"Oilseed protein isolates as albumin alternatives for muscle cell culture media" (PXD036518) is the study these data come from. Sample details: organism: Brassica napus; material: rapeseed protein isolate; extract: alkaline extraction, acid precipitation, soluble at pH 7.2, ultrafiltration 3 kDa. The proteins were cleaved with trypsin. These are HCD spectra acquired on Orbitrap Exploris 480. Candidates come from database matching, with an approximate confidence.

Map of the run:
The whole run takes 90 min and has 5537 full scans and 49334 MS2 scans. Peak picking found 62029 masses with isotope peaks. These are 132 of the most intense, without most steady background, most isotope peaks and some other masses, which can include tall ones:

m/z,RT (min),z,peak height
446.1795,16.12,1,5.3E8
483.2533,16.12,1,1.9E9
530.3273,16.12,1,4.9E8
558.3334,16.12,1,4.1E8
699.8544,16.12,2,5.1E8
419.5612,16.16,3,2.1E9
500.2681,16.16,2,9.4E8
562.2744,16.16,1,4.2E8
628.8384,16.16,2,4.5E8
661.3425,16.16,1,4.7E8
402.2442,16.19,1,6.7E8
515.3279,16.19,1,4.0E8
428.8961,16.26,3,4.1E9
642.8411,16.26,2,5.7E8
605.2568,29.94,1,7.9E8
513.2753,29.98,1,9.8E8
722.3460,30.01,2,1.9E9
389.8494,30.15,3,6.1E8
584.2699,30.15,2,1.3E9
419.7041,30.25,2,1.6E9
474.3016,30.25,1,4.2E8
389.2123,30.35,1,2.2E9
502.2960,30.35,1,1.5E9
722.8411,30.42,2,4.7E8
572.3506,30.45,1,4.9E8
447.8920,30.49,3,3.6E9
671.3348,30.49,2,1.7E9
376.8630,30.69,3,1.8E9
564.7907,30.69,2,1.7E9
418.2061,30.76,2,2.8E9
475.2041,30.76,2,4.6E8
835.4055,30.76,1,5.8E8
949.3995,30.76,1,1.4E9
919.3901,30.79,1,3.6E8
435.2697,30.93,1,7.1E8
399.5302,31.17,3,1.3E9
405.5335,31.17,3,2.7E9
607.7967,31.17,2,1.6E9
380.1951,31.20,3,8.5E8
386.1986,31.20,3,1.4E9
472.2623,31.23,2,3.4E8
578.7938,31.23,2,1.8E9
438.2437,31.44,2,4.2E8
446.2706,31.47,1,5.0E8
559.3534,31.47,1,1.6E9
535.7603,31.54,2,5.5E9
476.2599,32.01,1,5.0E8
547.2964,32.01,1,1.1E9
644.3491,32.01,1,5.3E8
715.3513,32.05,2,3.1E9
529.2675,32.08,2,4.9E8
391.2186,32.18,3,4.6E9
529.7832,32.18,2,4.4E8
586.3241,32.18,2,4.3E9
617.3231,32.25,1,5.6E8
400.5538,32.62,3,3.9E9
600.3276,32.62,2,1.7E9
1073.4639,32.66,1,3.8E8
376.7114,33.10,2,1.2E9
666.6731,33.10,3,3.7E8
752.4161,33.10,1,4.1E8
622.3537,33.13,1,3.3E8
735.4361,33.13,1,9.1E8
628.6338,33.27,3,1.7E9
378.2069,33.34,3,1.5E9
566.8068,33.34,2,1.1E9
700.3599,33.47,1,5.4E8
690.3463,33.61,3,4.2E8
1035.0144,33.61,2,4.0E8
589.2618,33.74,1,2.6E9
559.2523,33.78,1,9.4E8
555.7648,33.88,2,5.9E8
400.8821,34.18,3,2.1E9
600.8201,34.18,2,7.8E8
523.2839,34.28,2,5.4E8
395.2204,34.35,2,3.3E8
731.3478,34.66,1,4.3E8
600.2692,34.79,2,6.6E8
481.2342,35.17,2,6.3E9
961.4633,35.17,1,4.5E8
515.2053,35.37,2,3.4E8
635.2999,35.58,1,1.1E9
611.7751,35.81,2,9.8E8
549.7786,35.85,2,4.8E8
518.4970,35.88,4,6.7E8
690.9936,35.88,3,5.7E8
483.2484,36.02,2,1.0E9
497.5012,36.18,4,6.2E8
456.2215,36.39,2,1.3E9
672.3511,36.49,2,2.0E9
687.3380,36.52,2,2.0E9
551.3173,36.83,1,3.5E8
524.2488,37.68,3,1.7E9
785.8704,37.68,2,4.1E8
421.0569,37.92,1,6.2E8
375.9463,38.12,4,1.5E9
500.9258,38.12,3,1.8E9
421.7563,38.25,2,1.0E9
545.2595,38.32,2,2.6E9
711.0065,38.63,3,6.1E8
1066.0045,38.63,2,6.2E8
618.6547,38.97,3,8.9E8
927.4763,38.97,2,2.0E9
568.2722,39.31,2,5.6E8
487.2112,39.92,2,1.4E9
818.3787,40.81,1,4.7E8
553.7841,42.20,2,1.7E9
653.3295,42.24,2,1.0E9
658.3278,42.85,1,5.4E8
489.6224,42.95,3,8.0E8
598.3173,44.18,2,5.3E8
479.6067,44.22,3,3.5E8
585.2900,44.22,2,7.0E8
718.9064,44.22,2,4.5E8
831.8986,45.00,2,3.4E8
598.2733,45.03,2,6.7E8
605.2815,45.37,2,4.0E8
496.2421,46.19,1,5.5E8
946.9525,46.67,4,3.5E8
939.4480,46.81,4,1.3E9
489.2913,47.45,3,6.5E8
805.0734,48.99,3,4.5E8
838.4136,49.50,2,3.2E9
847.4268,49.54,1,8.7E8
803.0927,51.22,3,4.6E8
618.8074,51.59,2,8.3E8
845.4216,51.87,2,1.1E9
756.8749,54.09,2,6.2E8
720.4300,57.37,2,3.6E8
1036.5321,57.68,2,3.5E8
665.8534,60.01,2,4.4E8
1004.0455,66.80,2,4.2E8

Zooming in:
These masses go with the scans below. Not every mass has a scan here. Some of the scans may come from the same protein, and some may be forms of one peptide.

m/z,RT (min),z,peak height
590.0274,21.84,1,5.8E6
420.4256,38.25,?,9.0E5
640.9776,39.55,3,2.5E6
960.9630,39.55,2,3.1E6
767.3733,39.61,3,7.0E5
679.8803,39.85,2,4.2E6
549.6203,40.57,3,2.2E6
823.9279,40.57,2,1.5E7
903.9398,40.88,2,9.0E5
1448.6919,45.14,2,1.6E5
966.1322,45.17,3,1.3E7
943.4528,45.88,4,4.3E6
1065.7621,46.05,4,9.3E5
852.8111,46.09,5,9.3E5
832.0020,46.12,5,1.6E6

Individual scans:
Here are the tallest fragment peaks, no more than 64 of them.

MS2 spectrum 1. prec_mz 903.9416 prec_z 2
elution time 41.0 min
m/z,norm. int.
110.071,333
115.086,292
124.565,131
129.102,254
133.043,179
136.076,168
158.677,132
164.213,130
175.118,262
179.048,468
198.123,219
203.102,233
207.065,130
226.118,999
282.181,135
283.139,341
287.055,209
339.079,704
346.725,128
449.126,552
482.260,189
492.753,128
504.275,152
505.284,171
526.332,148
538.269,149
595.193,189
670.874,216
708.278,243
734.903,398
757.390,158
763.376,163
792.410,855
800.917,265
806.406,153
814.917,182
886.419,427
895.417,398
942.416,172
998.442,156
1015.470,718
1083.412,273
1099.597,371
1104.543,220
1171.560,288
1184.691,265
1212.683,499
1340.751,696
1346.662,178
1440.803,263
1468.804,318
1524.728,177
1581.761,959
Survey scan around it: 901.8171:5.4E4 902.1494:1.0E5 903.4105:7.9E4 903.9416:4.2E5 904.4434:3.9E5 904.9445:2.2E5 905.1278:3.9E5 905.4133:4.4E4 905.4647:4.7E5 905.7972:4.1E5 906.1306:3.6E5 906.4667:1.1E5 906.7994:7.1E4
Match: PQGPQQRPPLLQQC(cam)C(cam)
Probability: 99%
Source protein: Napin (NAP1, P17333) (or a close relative)
What each peak is: immonium C(cam) (133.043), y1 (179.048), a2 (198.123), b2 (226.118), b3 (283.139), y2 (339.079), y3-H2O (449.126), y4 (595.193), b12++ (670.874), y5 (708.278), b13++ (734.903), b7 (792.410), b14-NH3++ (806.406), b14++ (814.917), parent-NH3++ (895.417), y8-NH3 (998.442), y8 (1015.470), b10 (1099.597), y9 (1171.560), a11 (1184.691), b11 (1212.683), b12 (1340.751), a13 (1440.803), b13 (1468.804), y12 (1524.728), y13 (1581.761)

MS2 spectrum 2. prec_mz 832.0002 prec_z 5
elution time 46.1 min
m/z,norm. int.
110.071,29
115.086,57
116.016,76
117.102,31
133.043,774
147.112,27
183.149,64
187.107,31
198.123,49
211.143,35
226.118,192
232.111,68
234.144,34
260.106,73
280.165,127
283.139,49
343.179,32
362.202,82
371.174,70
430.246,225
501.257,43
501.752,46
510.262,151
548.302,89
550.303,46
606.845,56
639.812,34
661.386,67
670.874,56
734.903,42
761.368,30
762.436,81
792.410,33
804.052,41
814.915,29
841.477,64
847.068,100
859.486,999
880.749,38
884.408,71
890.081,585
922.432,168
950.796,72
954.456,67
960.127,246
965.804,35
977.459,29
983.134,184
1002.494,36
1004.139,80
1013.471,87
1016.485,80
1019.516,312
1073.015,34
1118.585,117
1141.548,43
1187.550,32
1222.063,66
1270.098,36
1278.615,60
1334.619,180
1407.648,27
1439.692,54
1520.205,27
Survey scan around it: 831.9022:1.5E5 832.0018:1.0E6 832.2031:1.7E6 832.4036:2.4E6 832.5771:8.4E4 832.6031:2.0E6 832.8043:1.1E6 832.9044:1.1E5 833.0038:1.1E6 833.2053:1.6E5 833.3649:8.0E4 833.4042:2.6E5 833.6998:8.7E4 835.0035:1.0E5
Relative to scan 1, the neutral mass is about 2349.10 Da heavier. Recurring here: scan 1's b2, b3, b7, b12++, b13++ and b14++.
Match: PQGPQQRPPLLQQC(cam)C(cam)NELHQEEPLC(cam)VC(cam)PTLK(cm)GASK
Probability: 75%
Source protein: Napin (NAP1, P17333) (or a close relative), if the peptide is right
What each peak is: immonium H (110.071), immonium C(cam) (133.043), y1 (147.112), internal-PL-CO (183.149), a2 (198.123), internal-PL (211.143), b2 (226.118), internal-C(cam)V-CO (232.111), y2 (234.144), internal-C(cam)V (260.106), b3 (283.139), y4 (362.202), internal-PLC(cam) (371.174), y8++ (430.246), y9-H2O++ (501.257), y9-NH3++ (501.752), y9++ (510.262), y5 (548.302), b10++ (550.303), b11++ (606.845), y11++ (639.812), y6 (661.386), b12++ (670.874), b13++ (734.903), b19+++ (761.368), y7 (762.436), b7 (792.410), b20+++ (804.052), b14++ (814.915), y8-H2O (841.477), b21+++ (847.068), y8 (859.486), b22+++ (890.081), b23+++ (922.432), b24+++ (960.127), y9-NH3 (1002.494), b25+++ (1013.471), b17++ (1016.485), y9 (1019.516), b18++ (1073.015), y10 (1118.585), b19++ (1141.548), b21++ (1270.098), y11 (1278.615), b22++ (1334.619), b24++ (1439.692)

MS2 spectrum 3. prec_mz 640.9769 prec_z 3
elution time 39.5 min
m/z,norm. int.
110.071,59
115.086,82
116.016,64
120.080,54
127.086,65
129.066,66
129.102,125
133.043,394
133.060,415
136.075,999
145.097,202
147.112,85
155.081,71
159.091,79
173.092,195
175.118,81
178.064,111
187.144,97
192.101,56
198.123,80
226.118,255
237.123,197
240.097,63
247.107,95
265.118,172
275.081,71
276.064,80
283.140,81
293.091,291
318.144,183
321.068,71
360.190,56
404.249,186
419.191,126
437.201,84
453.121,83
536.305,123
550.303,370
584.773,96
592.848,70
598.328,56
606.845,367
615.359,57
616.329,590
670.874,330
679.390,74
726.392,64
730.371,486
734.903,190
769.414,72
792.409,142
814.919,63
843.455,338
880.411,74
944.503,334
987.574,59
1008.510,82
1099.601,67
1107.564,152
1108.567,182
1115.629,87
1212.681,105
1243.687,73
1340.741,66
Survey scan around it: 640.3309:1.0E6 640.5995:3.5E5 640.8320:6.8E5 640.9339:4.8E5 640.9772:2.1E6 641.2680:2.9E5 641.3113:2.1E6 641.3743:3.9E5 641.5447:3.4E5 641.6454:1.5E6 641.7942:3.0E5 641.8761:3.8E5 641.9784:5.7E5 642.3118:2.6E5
Compared with scan 1, the neutral mass is about 114.04 Da heavier. Shared peaks include that scan's b3, b7, b10, b11, b12, b12++, b13++ and b14++. Moved by the same mass: that scan's y1 to 293.091 (y2 here), y2 to 453.121 (y3 here).
Match: PQGPQQRPPLLQQC(cam)C(cam)N
Probability: 99%
Source protein: Napin (NAP1, P17333) (or a close relative)
What each peak is: immonium C(cam) (133.043), y1 (133.060), a2 (198.123), b2 (226.118), y2-H2O (275.081), y2-NH3 (276.064), b3 (283.140), y2 (293.091), y3 (453.121), b10++ (550.303), b11-NH3++ (598.328), b11++ (606.845), b12++ (670.874), b13-NH3++ (726.392), b13++ (734.903), b7 (792.409), b14++ (814.919), b10 (1099.601), b11 (1212.681), b12 (1340.741)

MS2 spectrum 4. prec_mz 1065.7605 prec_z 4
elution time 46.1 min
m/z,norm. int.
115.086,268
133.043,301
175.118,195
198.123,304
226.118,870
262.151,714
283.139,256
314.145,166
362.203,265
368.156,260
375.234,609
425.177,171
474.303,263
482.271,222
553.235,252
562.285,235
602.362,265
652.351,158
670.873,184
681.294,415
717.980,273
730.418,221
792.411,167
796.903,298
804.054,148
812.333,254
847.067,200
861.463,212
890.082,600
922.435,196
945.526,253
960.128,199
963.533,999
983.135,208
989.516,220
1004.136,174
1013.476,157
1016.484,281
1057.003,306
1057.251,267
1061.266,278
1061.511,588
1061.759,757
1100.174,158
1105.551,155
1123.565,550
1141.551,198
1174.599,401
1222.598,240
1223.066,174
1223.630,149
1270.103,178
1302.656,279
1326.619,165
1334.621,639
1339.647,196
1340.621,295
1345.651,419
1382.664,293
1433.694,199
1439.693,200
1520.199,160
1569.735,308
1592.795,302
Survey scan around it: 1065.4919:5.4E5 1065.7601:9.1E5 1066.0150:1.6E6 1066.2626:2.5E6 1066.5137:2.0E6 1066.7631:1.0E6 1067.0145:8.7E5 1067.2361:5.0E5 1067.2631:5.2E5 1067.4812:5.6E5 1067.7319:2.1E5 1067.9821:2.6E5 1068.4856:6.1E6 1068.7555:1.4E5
Match: PQGPQQRPPLLQQC(cam)C(cam)NELHQEEPLC(cam)VC(cam)PTLK(hex)GASK
Probability: 40%
Source protein: Napin (NAP1, P17333) (or a close relative), if the peptide is right
What each peak is: immonium C(cam) (133.043), a2 (198.123), b2 (226.118), b3 (283.139), y4 (362.203), y8++ (482.271), y9++ (562.285), y5 (652.351), b12++ (670.873), b7 (792.411), y13++ (796.903), b20+++ (804.054), b21+++ (847.067), b22+++ (890.082), b23+++ (922.435), y8-H2O (945.526), b24+++ (960.128), y8 (963.533), b25+++ (1013.476), b17++ (1016.484), parent-H2O++++ (1061.266), parent-NH3++++ (1061.511), parent-NH3++++ 13C (1061.759), y9-H2O (1105.551), y9 (1123.565), b19++ (1141.551), b21++ (1270.103), b22++ (1334.621), y33+++ (1345.651), y11 (1382.664), b24++ (1439.693), y13 (1592.795)

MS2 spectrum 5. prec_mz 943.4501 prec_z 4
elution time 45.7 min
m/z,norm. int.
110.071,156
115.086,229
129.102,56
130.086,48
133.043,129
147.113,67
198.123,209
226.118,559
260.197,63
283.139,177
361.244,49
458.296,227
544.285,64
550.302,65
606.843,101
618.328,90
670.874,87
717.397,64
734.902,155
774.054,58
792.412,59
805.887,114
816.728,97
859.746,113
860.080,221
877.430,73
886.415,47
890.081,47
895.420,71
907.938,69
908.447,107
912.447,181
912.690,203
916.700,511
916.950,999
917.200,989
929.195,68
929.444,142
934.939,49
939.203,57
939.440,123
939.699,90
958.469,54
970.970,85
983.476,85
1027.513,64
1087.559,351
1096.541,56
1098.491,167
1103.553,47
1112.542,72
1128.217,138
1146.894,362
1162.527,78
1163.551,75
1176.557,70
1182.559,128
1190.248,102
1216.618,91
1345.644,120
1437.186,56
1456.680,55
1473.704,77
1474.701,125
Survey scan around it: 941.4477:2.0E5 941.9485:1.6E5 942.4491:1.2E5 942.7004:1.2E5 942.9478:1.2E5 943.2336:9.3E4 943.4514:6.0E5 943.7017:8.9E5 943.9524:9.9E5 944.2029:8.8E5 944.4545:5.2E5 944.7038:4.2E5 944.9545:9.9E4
Against scan 3, the neutral mass is about 1849.86 Da heavier. The peaks in common include scan 3's b2, b3, b7, b10++, b11++, b12++ and b13++.
Match: PQGPQQRPPLLQQC(cam)C(cam)NELH(ox)QEEPLC(cam)VC(cam)PTLK
Probability: 50%
Source protein: Napin (NAP1, P17333) (or a close relative), if the peptide is right
What each peak is: immonium H (110.071), y1-H2O (129.102), y1-NH3 (130.086), immonium C(cam) (133.043), y1 (147.113), a2 (198.123), b2 (226.118), y2 (260.197), b3 (283.139), y3 (361.244), y4 (458.296), y9++ (544.285), b10++ (550.302), b11++ (606.843), y5 (618.328), b12++ (670.874), y6 (717.397), b13++ (734.902), b7 (792.412), y7 (877.430), b15-NH3++ (886.415), b22+++ (895.420), y15++ (934.939), parent-NH3++++ (939.203), y9 (1087.559), y28+++ (1163.551), y29+++ (1182.559), y11 (1345.644), y12-NH3 (1456.680), y12 (1473.704), y12 13C (1474.701)

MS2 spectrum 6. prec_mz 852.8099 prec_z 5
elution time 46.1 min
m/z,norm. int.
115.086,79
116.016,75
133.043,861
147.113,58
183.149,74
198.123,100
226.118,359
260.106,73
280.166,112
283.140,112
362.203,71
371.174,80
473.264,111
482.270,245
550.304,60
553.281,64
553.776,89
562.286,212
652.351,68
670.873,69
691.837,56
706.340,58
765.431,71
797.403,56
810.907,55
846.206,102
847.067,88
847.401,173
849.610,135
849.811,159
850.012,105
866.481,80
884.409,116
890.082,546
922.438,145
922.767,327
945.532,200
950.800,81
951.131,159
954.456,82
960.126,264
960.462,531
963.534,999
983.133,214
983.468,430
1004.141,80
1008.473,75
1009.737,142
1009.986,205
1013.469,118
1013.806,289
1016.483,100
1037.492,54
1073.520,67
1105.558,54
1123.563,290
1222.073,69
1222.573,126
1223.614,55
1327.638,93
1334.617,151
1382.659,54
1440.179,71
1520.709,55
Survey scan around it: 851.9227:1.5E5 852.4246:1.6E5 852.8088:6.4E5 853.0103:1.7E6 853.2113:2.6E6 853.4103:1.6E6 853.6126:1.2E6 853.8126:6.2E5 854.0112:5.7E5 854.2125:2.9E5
Relative to scan 3, the neutral mass is about 2339.10 Da heavier. Shared peaks include scan 3's b2, b3, b10++ and b12++.
Match: PQGPQQRPPLLQQC(cam)C(cam)NELHQEEPLC(cam)VC(cam)PTLK(hex)GASK
Probability: 90%
Source protein: Napin (NAP1, P17333) (or a close relative)
What each peak is: immonium C(cam) (133.043), y1 (147.113), a2 (198.123), b2 (226.118), internal-C(cam)V (260.106), b3 (283.140), y4 (362.203), internal-PLC(cam) (371.174), y8-H2O++ (473.264), y8++ (482.270), b10++ (550.304), y9-H2O++ (553.281), y9-NH3++ (553.776), y9++ (562.286), y5 (652.351), b12++ (670.873), y11++ (691.837), y6 (765.431), b21+++ (847.067), b21+++ 13C (847.401), y7 (866.481), b22+++ (890.082), b23+++ (922.438), b23+++ 13C (922.767), y8-H2O (945.532), b24+++ (960.126), b24+++ 13C (960.462), y8 (963.534), b25+++ (1013.469), b25+++ 13C (1013.806), b17++ (1016.483), y9-H2O (1105.558), y9 (1123.563), b22++ (1334.617), y11 (1382.659)

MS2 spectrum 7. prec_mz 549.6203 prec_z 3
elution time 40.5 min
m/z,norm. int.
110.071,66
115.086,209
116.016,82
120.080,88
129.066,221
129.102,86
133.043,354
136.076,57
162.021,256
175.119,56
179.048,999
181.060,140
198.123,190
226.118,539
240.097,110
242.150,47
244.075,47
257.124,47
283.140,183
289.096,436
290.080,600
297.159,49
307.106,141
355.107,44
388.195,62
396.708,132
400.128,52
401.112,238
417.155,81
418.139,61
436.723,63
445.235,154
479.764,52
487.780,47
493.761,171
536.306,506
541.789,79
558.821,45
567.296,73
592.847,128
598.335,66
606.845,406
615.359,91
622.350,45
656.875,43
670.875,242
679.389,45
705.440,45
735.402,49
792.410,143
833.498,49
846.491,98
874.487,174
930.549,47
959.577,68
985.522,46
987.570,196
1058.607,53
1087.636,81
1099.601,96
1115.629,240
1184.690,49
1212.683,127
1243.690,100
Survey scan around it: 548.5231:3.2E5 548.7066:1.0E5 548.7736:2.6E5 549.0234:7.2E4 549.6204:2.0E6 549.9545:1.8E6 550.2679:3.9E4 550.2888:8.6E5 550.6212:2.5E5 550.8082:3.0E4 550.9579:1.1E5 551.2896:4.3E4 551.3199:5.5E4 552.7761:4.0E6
Compared with scan 1, the neutral mass is about 160.03 Da lighter. Shared peaks include scan 1's b2, b3, b7, b10, b11, b12++ and y1.
Match: PQGPQQRPPLLQQC(cam)
Probability: 99%
Source protein: Napin (NAP1, P17333) (or a close relative)
What each peak is: immonium C(cam) (133.043), y1 (179.048), a2 (198.123), b2 (226.118), internal-LQ (242.150), internal-QQ (257.124), b3 (283.140), y2-H2O (289.096), y2-NH3 (290.080), y2 (307.106), b7-NH3++ (388.195), b7++ (396.708), y3-H2O (417.155), y3-NH3 (418.139), b8-NH3++ (436.723), b8++ (445.235), b9++ (493.761), b10-NH3++ (541.789), b11-NH3++ (598.335), b11++ (606.845), b12++ (670.875), b7 (792.410), b10 (1099.601), a11 (1184.690), b11 (1212.683)

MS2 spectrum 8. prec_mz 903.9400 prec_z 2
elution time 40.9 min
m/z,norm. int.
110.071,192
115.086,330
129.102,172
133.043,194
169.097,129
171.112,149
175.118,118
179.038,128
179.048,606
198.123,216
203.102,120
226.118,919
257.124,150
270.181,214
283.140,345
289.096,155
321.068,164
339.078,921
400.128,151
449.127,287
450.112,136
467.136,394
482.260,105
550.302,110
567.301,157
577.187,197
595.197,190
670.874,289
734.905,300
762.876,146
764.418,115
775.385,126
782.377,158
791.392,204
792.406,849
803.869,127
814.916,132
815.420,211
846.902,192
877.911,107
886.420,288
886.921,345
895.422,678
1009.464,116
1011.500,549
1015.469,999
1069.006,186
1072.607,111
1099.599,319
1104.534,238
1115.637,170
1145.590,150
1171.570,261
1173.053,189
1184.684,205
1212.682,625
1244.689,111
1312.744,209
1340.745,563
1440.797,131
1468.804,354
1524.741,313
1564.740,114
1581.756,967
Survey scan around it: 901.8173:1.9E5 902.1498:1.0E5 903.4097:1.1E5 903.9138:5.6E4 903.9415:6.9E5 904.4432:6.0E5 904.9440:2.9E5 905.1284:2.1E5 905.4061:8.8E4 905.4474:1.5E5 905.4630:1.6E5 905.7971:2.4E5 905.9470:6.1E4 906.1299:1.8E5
The same precursor as scan 1 and at about the same time. The peaks in common include scan 1's b14++, y1, y2, y4, y8, y9, y12 and y13.
Match: PQGPQQRPPLLQQC(cam)C(cam)
Probability: 99%
Source protein: Napin (NAP1, P17333) (or a close relative)
What each peak is: immonium C(cam) (133.043), y1 (179.048), a2 (198.123), b2 (226.118), internal-QQ (257.124), b3 (283.140), internal-QC(cam) (289.096), y2-H2O (321.068), y2 (339.078), y3-H2O (449.127), y3-NH3 (450.112), y3 (467.136), b10++ (550.302), y4-H2O (577.187), y4 (595.197), b12++ (670.874), b13++ (734.905), y12++ (762.876), a7 (764.418), b7-NH3 (775.385), y13++ (791.392), b7 (792.406), b14++ (814.916), b14++ 13C (815.420), y14-NH3++ (846.902), parent-NH3++ (895.422), y8 (1015.469), b10 (1099.599), y9 (1171.570), a11 (1184.684), b11 (1212.682), a12 (1312.744), b12 (1340.745), a13 (1440.797), b13 (1468.804), y12 (1524.741), y13-NH3 (1564.740), y13 (1581.756)

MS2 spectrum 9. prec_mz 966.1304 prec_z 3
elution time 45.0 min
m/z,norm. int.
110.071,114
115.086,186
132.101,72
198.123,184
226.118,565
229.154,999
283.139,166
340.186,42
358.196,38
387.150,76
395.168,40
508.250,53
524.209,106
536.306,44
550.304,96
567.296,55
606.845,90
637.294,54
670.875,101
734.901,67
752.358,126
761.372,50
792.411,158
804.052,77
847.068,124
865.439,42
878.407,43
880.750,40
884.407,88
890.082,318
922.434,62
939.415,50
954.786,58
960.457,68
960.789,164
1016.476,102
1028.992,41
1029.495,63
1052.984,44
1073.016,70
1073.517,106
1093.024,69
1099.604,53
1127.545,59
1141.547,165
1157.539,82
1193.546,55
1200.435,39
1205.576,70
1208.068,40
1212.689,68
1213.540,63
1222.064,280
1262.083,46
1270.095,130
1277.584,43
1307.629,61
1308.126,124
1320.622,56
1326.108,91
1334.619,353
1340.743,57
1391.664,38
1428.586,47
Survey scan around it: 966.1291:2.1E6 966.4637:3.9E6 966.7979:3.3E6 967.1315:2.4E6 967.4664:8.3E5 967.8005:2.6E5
Against scan 3, the neutral mass is about 975.46 Da heavier. Shared peaks include scan 3's b7, b10, b10++, b11, b11++, b12, b12++ and b13++. Moved by the same mass: that scan's y3 to 1428.586 (y11 here).
Match: PQGPQQRPPLLQQC(cam)C(cam)NELHQEEPL
Probability: 99%
Source protein: Napin (NAP1, P17333) (or a close relative)
What each peak is: immonium H (110.071), y1 (132.101), a2 (198.123), b2 (226.118), y2 (229.154), b3 (283.139), y3-H2O (340.186), y3 (358.196), internal-QEE (387.150), internal-HQE (395.168), b5 (508.250), internal-HQEE (524.209), b10++ (550.304), b11++ (606.845), b12++ (670.875), b13++ (734.901), y6 (752.358), b7 (792.411), y7 (865.439), parent-NH3+++ (960.457), parent-NH3+++ 13C (960.789), b17++ (1016.476), y17++ (1052.984), b18++ (1073.016), b18++ 13C (1073.517), b10 (1099.604), b19++ (1141.547), b20++ (1205.576), b11 (1212.689), b21++ (1270.095), y21++ (1307.629), y21++ 13C (1308.126), b22-NH3++ (1326.108), b22++ (1334.619), b12 (1340.743), y23-NH3++ (1391.664), y11 (1428.586)

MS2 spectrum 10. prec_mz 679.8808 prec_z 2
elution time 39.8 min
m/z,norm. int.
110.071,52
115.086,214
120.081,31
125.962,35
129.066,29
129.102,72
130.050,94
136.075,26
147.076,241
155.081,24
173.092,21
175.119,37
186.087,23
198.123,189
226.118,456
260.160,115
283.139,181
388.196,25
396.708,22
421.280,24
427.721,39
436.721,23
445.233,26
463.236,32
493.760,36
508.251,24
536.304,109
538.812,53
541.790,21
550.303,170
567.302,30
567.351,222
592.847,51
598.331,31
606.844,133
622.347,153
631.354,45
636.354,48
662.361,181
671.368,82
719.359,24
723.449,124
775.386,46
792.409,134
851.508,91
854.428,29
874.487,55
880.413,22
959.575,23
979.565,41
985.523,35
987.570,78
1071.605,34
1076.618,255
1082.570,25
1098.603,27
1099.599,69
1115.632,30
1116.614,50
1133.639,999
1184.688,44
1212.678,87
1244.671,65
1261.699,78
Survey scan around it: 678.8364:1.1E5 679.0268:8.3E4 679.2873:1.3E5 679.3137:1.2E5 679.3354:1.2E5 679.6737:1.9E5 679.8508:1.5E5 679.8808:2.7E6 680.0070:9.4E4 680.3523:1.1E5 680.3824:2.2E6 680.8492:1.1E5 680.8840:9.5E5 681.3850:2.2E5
Against scan 7, the neutral mass is about 288.09 Da lighter. Shared peaks include scan 7's b3, b7, b7++, b8++, b9++, b10, b11 and b11++.
Match: PQGPQQRPPLLQ
Probability: 99%
Source protein: Napin (NAP1, P17333) (or a close relative)
What each peak is: y1-H2O (129.066), y1-NH3 (130.050), y1 (147.076), internal-GP (155.081), internal-QG (186.087), a2 (198.123), b2 (226.118), y2 (260.160), b3 (283.139), b7-NH3++ (388.196), b7++ (396.708), internal-PPLL (421.280), b8-NH3++ (436.721), b8++ (445.233), b9++ (493.760), b5 (508.251), y9++ (538.812), b10-NH3++ (541.790), b10++ (550.303), y5 (567.351), b11-NH3++ (598.331), b11++ (606.844), y11++ (631.354), parent-NH3++ (671.368), y6 (723.449), b7-NH3 (775.386), b7 (792.409), y7 (851.508), y8 (979.565), a10 (1071.605), y9 (1076.618), b10-NH3 (1082.570), b10 (1099.599), y10-NH3 (1116.614), y10 (1133.639), a11 (1184.688), b11 (1212.678), y11-NH3 (1244.671), y11 (1261.699)

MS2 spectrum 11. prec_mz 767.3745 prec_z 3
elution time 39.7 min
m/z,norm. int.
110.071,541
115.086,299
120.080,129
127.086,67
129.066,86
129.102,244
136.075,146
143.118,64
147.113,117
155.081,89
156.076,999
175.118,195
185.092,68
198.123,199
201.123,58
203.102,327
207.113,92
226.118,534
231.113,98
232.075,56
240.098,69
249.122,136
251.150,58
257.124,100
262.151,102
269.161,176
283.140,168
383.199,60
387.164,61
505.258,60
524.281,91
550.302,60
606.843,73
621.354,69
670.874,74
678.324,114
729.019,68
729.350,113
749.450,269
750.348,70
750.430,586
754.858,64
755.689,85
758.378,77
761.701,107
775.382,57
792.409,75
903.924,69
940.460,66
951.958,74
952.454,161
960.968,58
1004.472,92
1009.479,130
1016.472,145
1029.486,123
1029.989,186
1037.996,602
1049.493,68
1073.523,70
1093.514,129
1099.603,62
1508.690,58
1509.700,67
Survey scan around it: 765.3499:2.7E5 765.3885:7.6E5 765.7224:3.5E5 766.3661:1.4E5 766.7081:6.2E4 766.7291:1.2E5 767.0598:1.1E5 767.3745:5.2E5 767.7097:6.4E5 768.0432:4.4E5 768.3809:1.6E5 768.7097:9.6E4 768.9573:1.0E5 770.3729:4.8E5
Compared with scan 3, this peptide measures about 379.19 Da heavier. Shared peaks include that scan's b2, b3, b7, b10, b10++, b11++ and b12++.
Match: PQGPQQRPPLLQQC(cam)C(cam)NELH
Probability: 99%
Source protein: Napin (NAP1, P17333) (or a close relative)
What each peak is: immonium H (110.071), internal-GP-CO (127.086), internal-GP (155.081), y1 (156.076), a2 (198.123), b2 (226.118), y2-H2O (251.150), internal-QQ (257.124), y2 (269.161), b3 (283.140), b10++ (550.302), b11++ (606.843), b12++ (670.874), y12++ (754.858), parent-NH3+++ (761.701), b7-NH3 (775.382), b7 (792.409), b16++ (951.958), y15-NH3++ (952.454), y15++ (960.968), y16++ (1009.479), b17++ (1016.472), y17-NH3++ (1029.486), y17-NH3++ 13C (1029.989), y17++ (1037.996), y18-NH3++ (1093.514), b10 (1099.603), y12 (1508.690), y12 13C (1509.700)

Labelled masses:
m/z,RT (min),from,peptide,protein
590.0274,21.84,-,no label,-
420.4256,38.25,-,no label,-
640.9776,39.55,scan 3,PQGPQQRPPLLQQC(cam)C(cam)N,NAP1 (or a close relative)
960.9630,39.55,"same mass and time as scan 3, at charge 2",PQGPQQRPPLLQQC(cam)C(cam)N,NAP1 (or a close relative)
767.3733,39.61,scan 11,PQGPQQRPPLLQQC(cam)C(cam)NELH,NAP1 (or a close relative)
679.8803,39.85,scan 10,PQGPQQRPPLLQ,NAP1 (or a close relative)
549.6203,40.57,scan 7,PQGPQQRPPLLQQC(cam),NAP1 (or a close relative)
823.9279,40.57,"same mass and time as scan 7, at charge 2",PQGPQQRPPLLQQC(cam),NAP1 (or a close relative)
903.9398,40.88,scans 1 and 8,PQGPQQRPPLLQQC(cam)C(cam),NAP1 (or a close relative)
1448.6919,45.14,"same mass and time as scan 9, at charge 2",PQGPQQRPPLLQQC(cam)C(cam)NELHQEEPL,NAP1 (or a close relative)
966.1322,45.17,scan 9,PQGPQQRPPLLQQC(cam)C(cam)NELHQEEPL,NAP1 (or a close relative)
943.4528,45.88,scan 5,PQGPQQRPPLLQQC(cam)C(cam)NELH(ox)QEEPLC(cam)VC(cam)PTLK (uncertain),"NAP1 (or a close relative), if the peptide is right"
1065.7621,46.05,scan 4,PQGPQQRPPLLQQC(cam)C(cam)NELHQEEPLC(cam)VC(cam)PTLK(hex)GASK (only a guess),"NAP1 (or a close relative), if the peptide is right"
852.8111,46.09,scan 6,PQGPQQRPPLLQQC(cam)C(cam)NELHQEEPLC(cam)VC(cam)PTLK(hex)GASK,NAP1 (or a close relative)
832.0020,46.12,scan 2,PQGPQQRPPLLQQC(cam)C(cam)NELHQEEPLC(cam)VC(cam)PTLK(cm)GASK (uncertain),"NAP1 (or a close relative), if the peptide is right"

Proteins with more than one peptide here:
- Scans 1, 3, 6, 7, 8, 9, 10 and 11: 7 peptides of Napin (NAP1, P17333). These scans cover residues 92-126 of its 180 residues. Each could also come from a close relative. Scans 2, 4 and 5 may belong here too.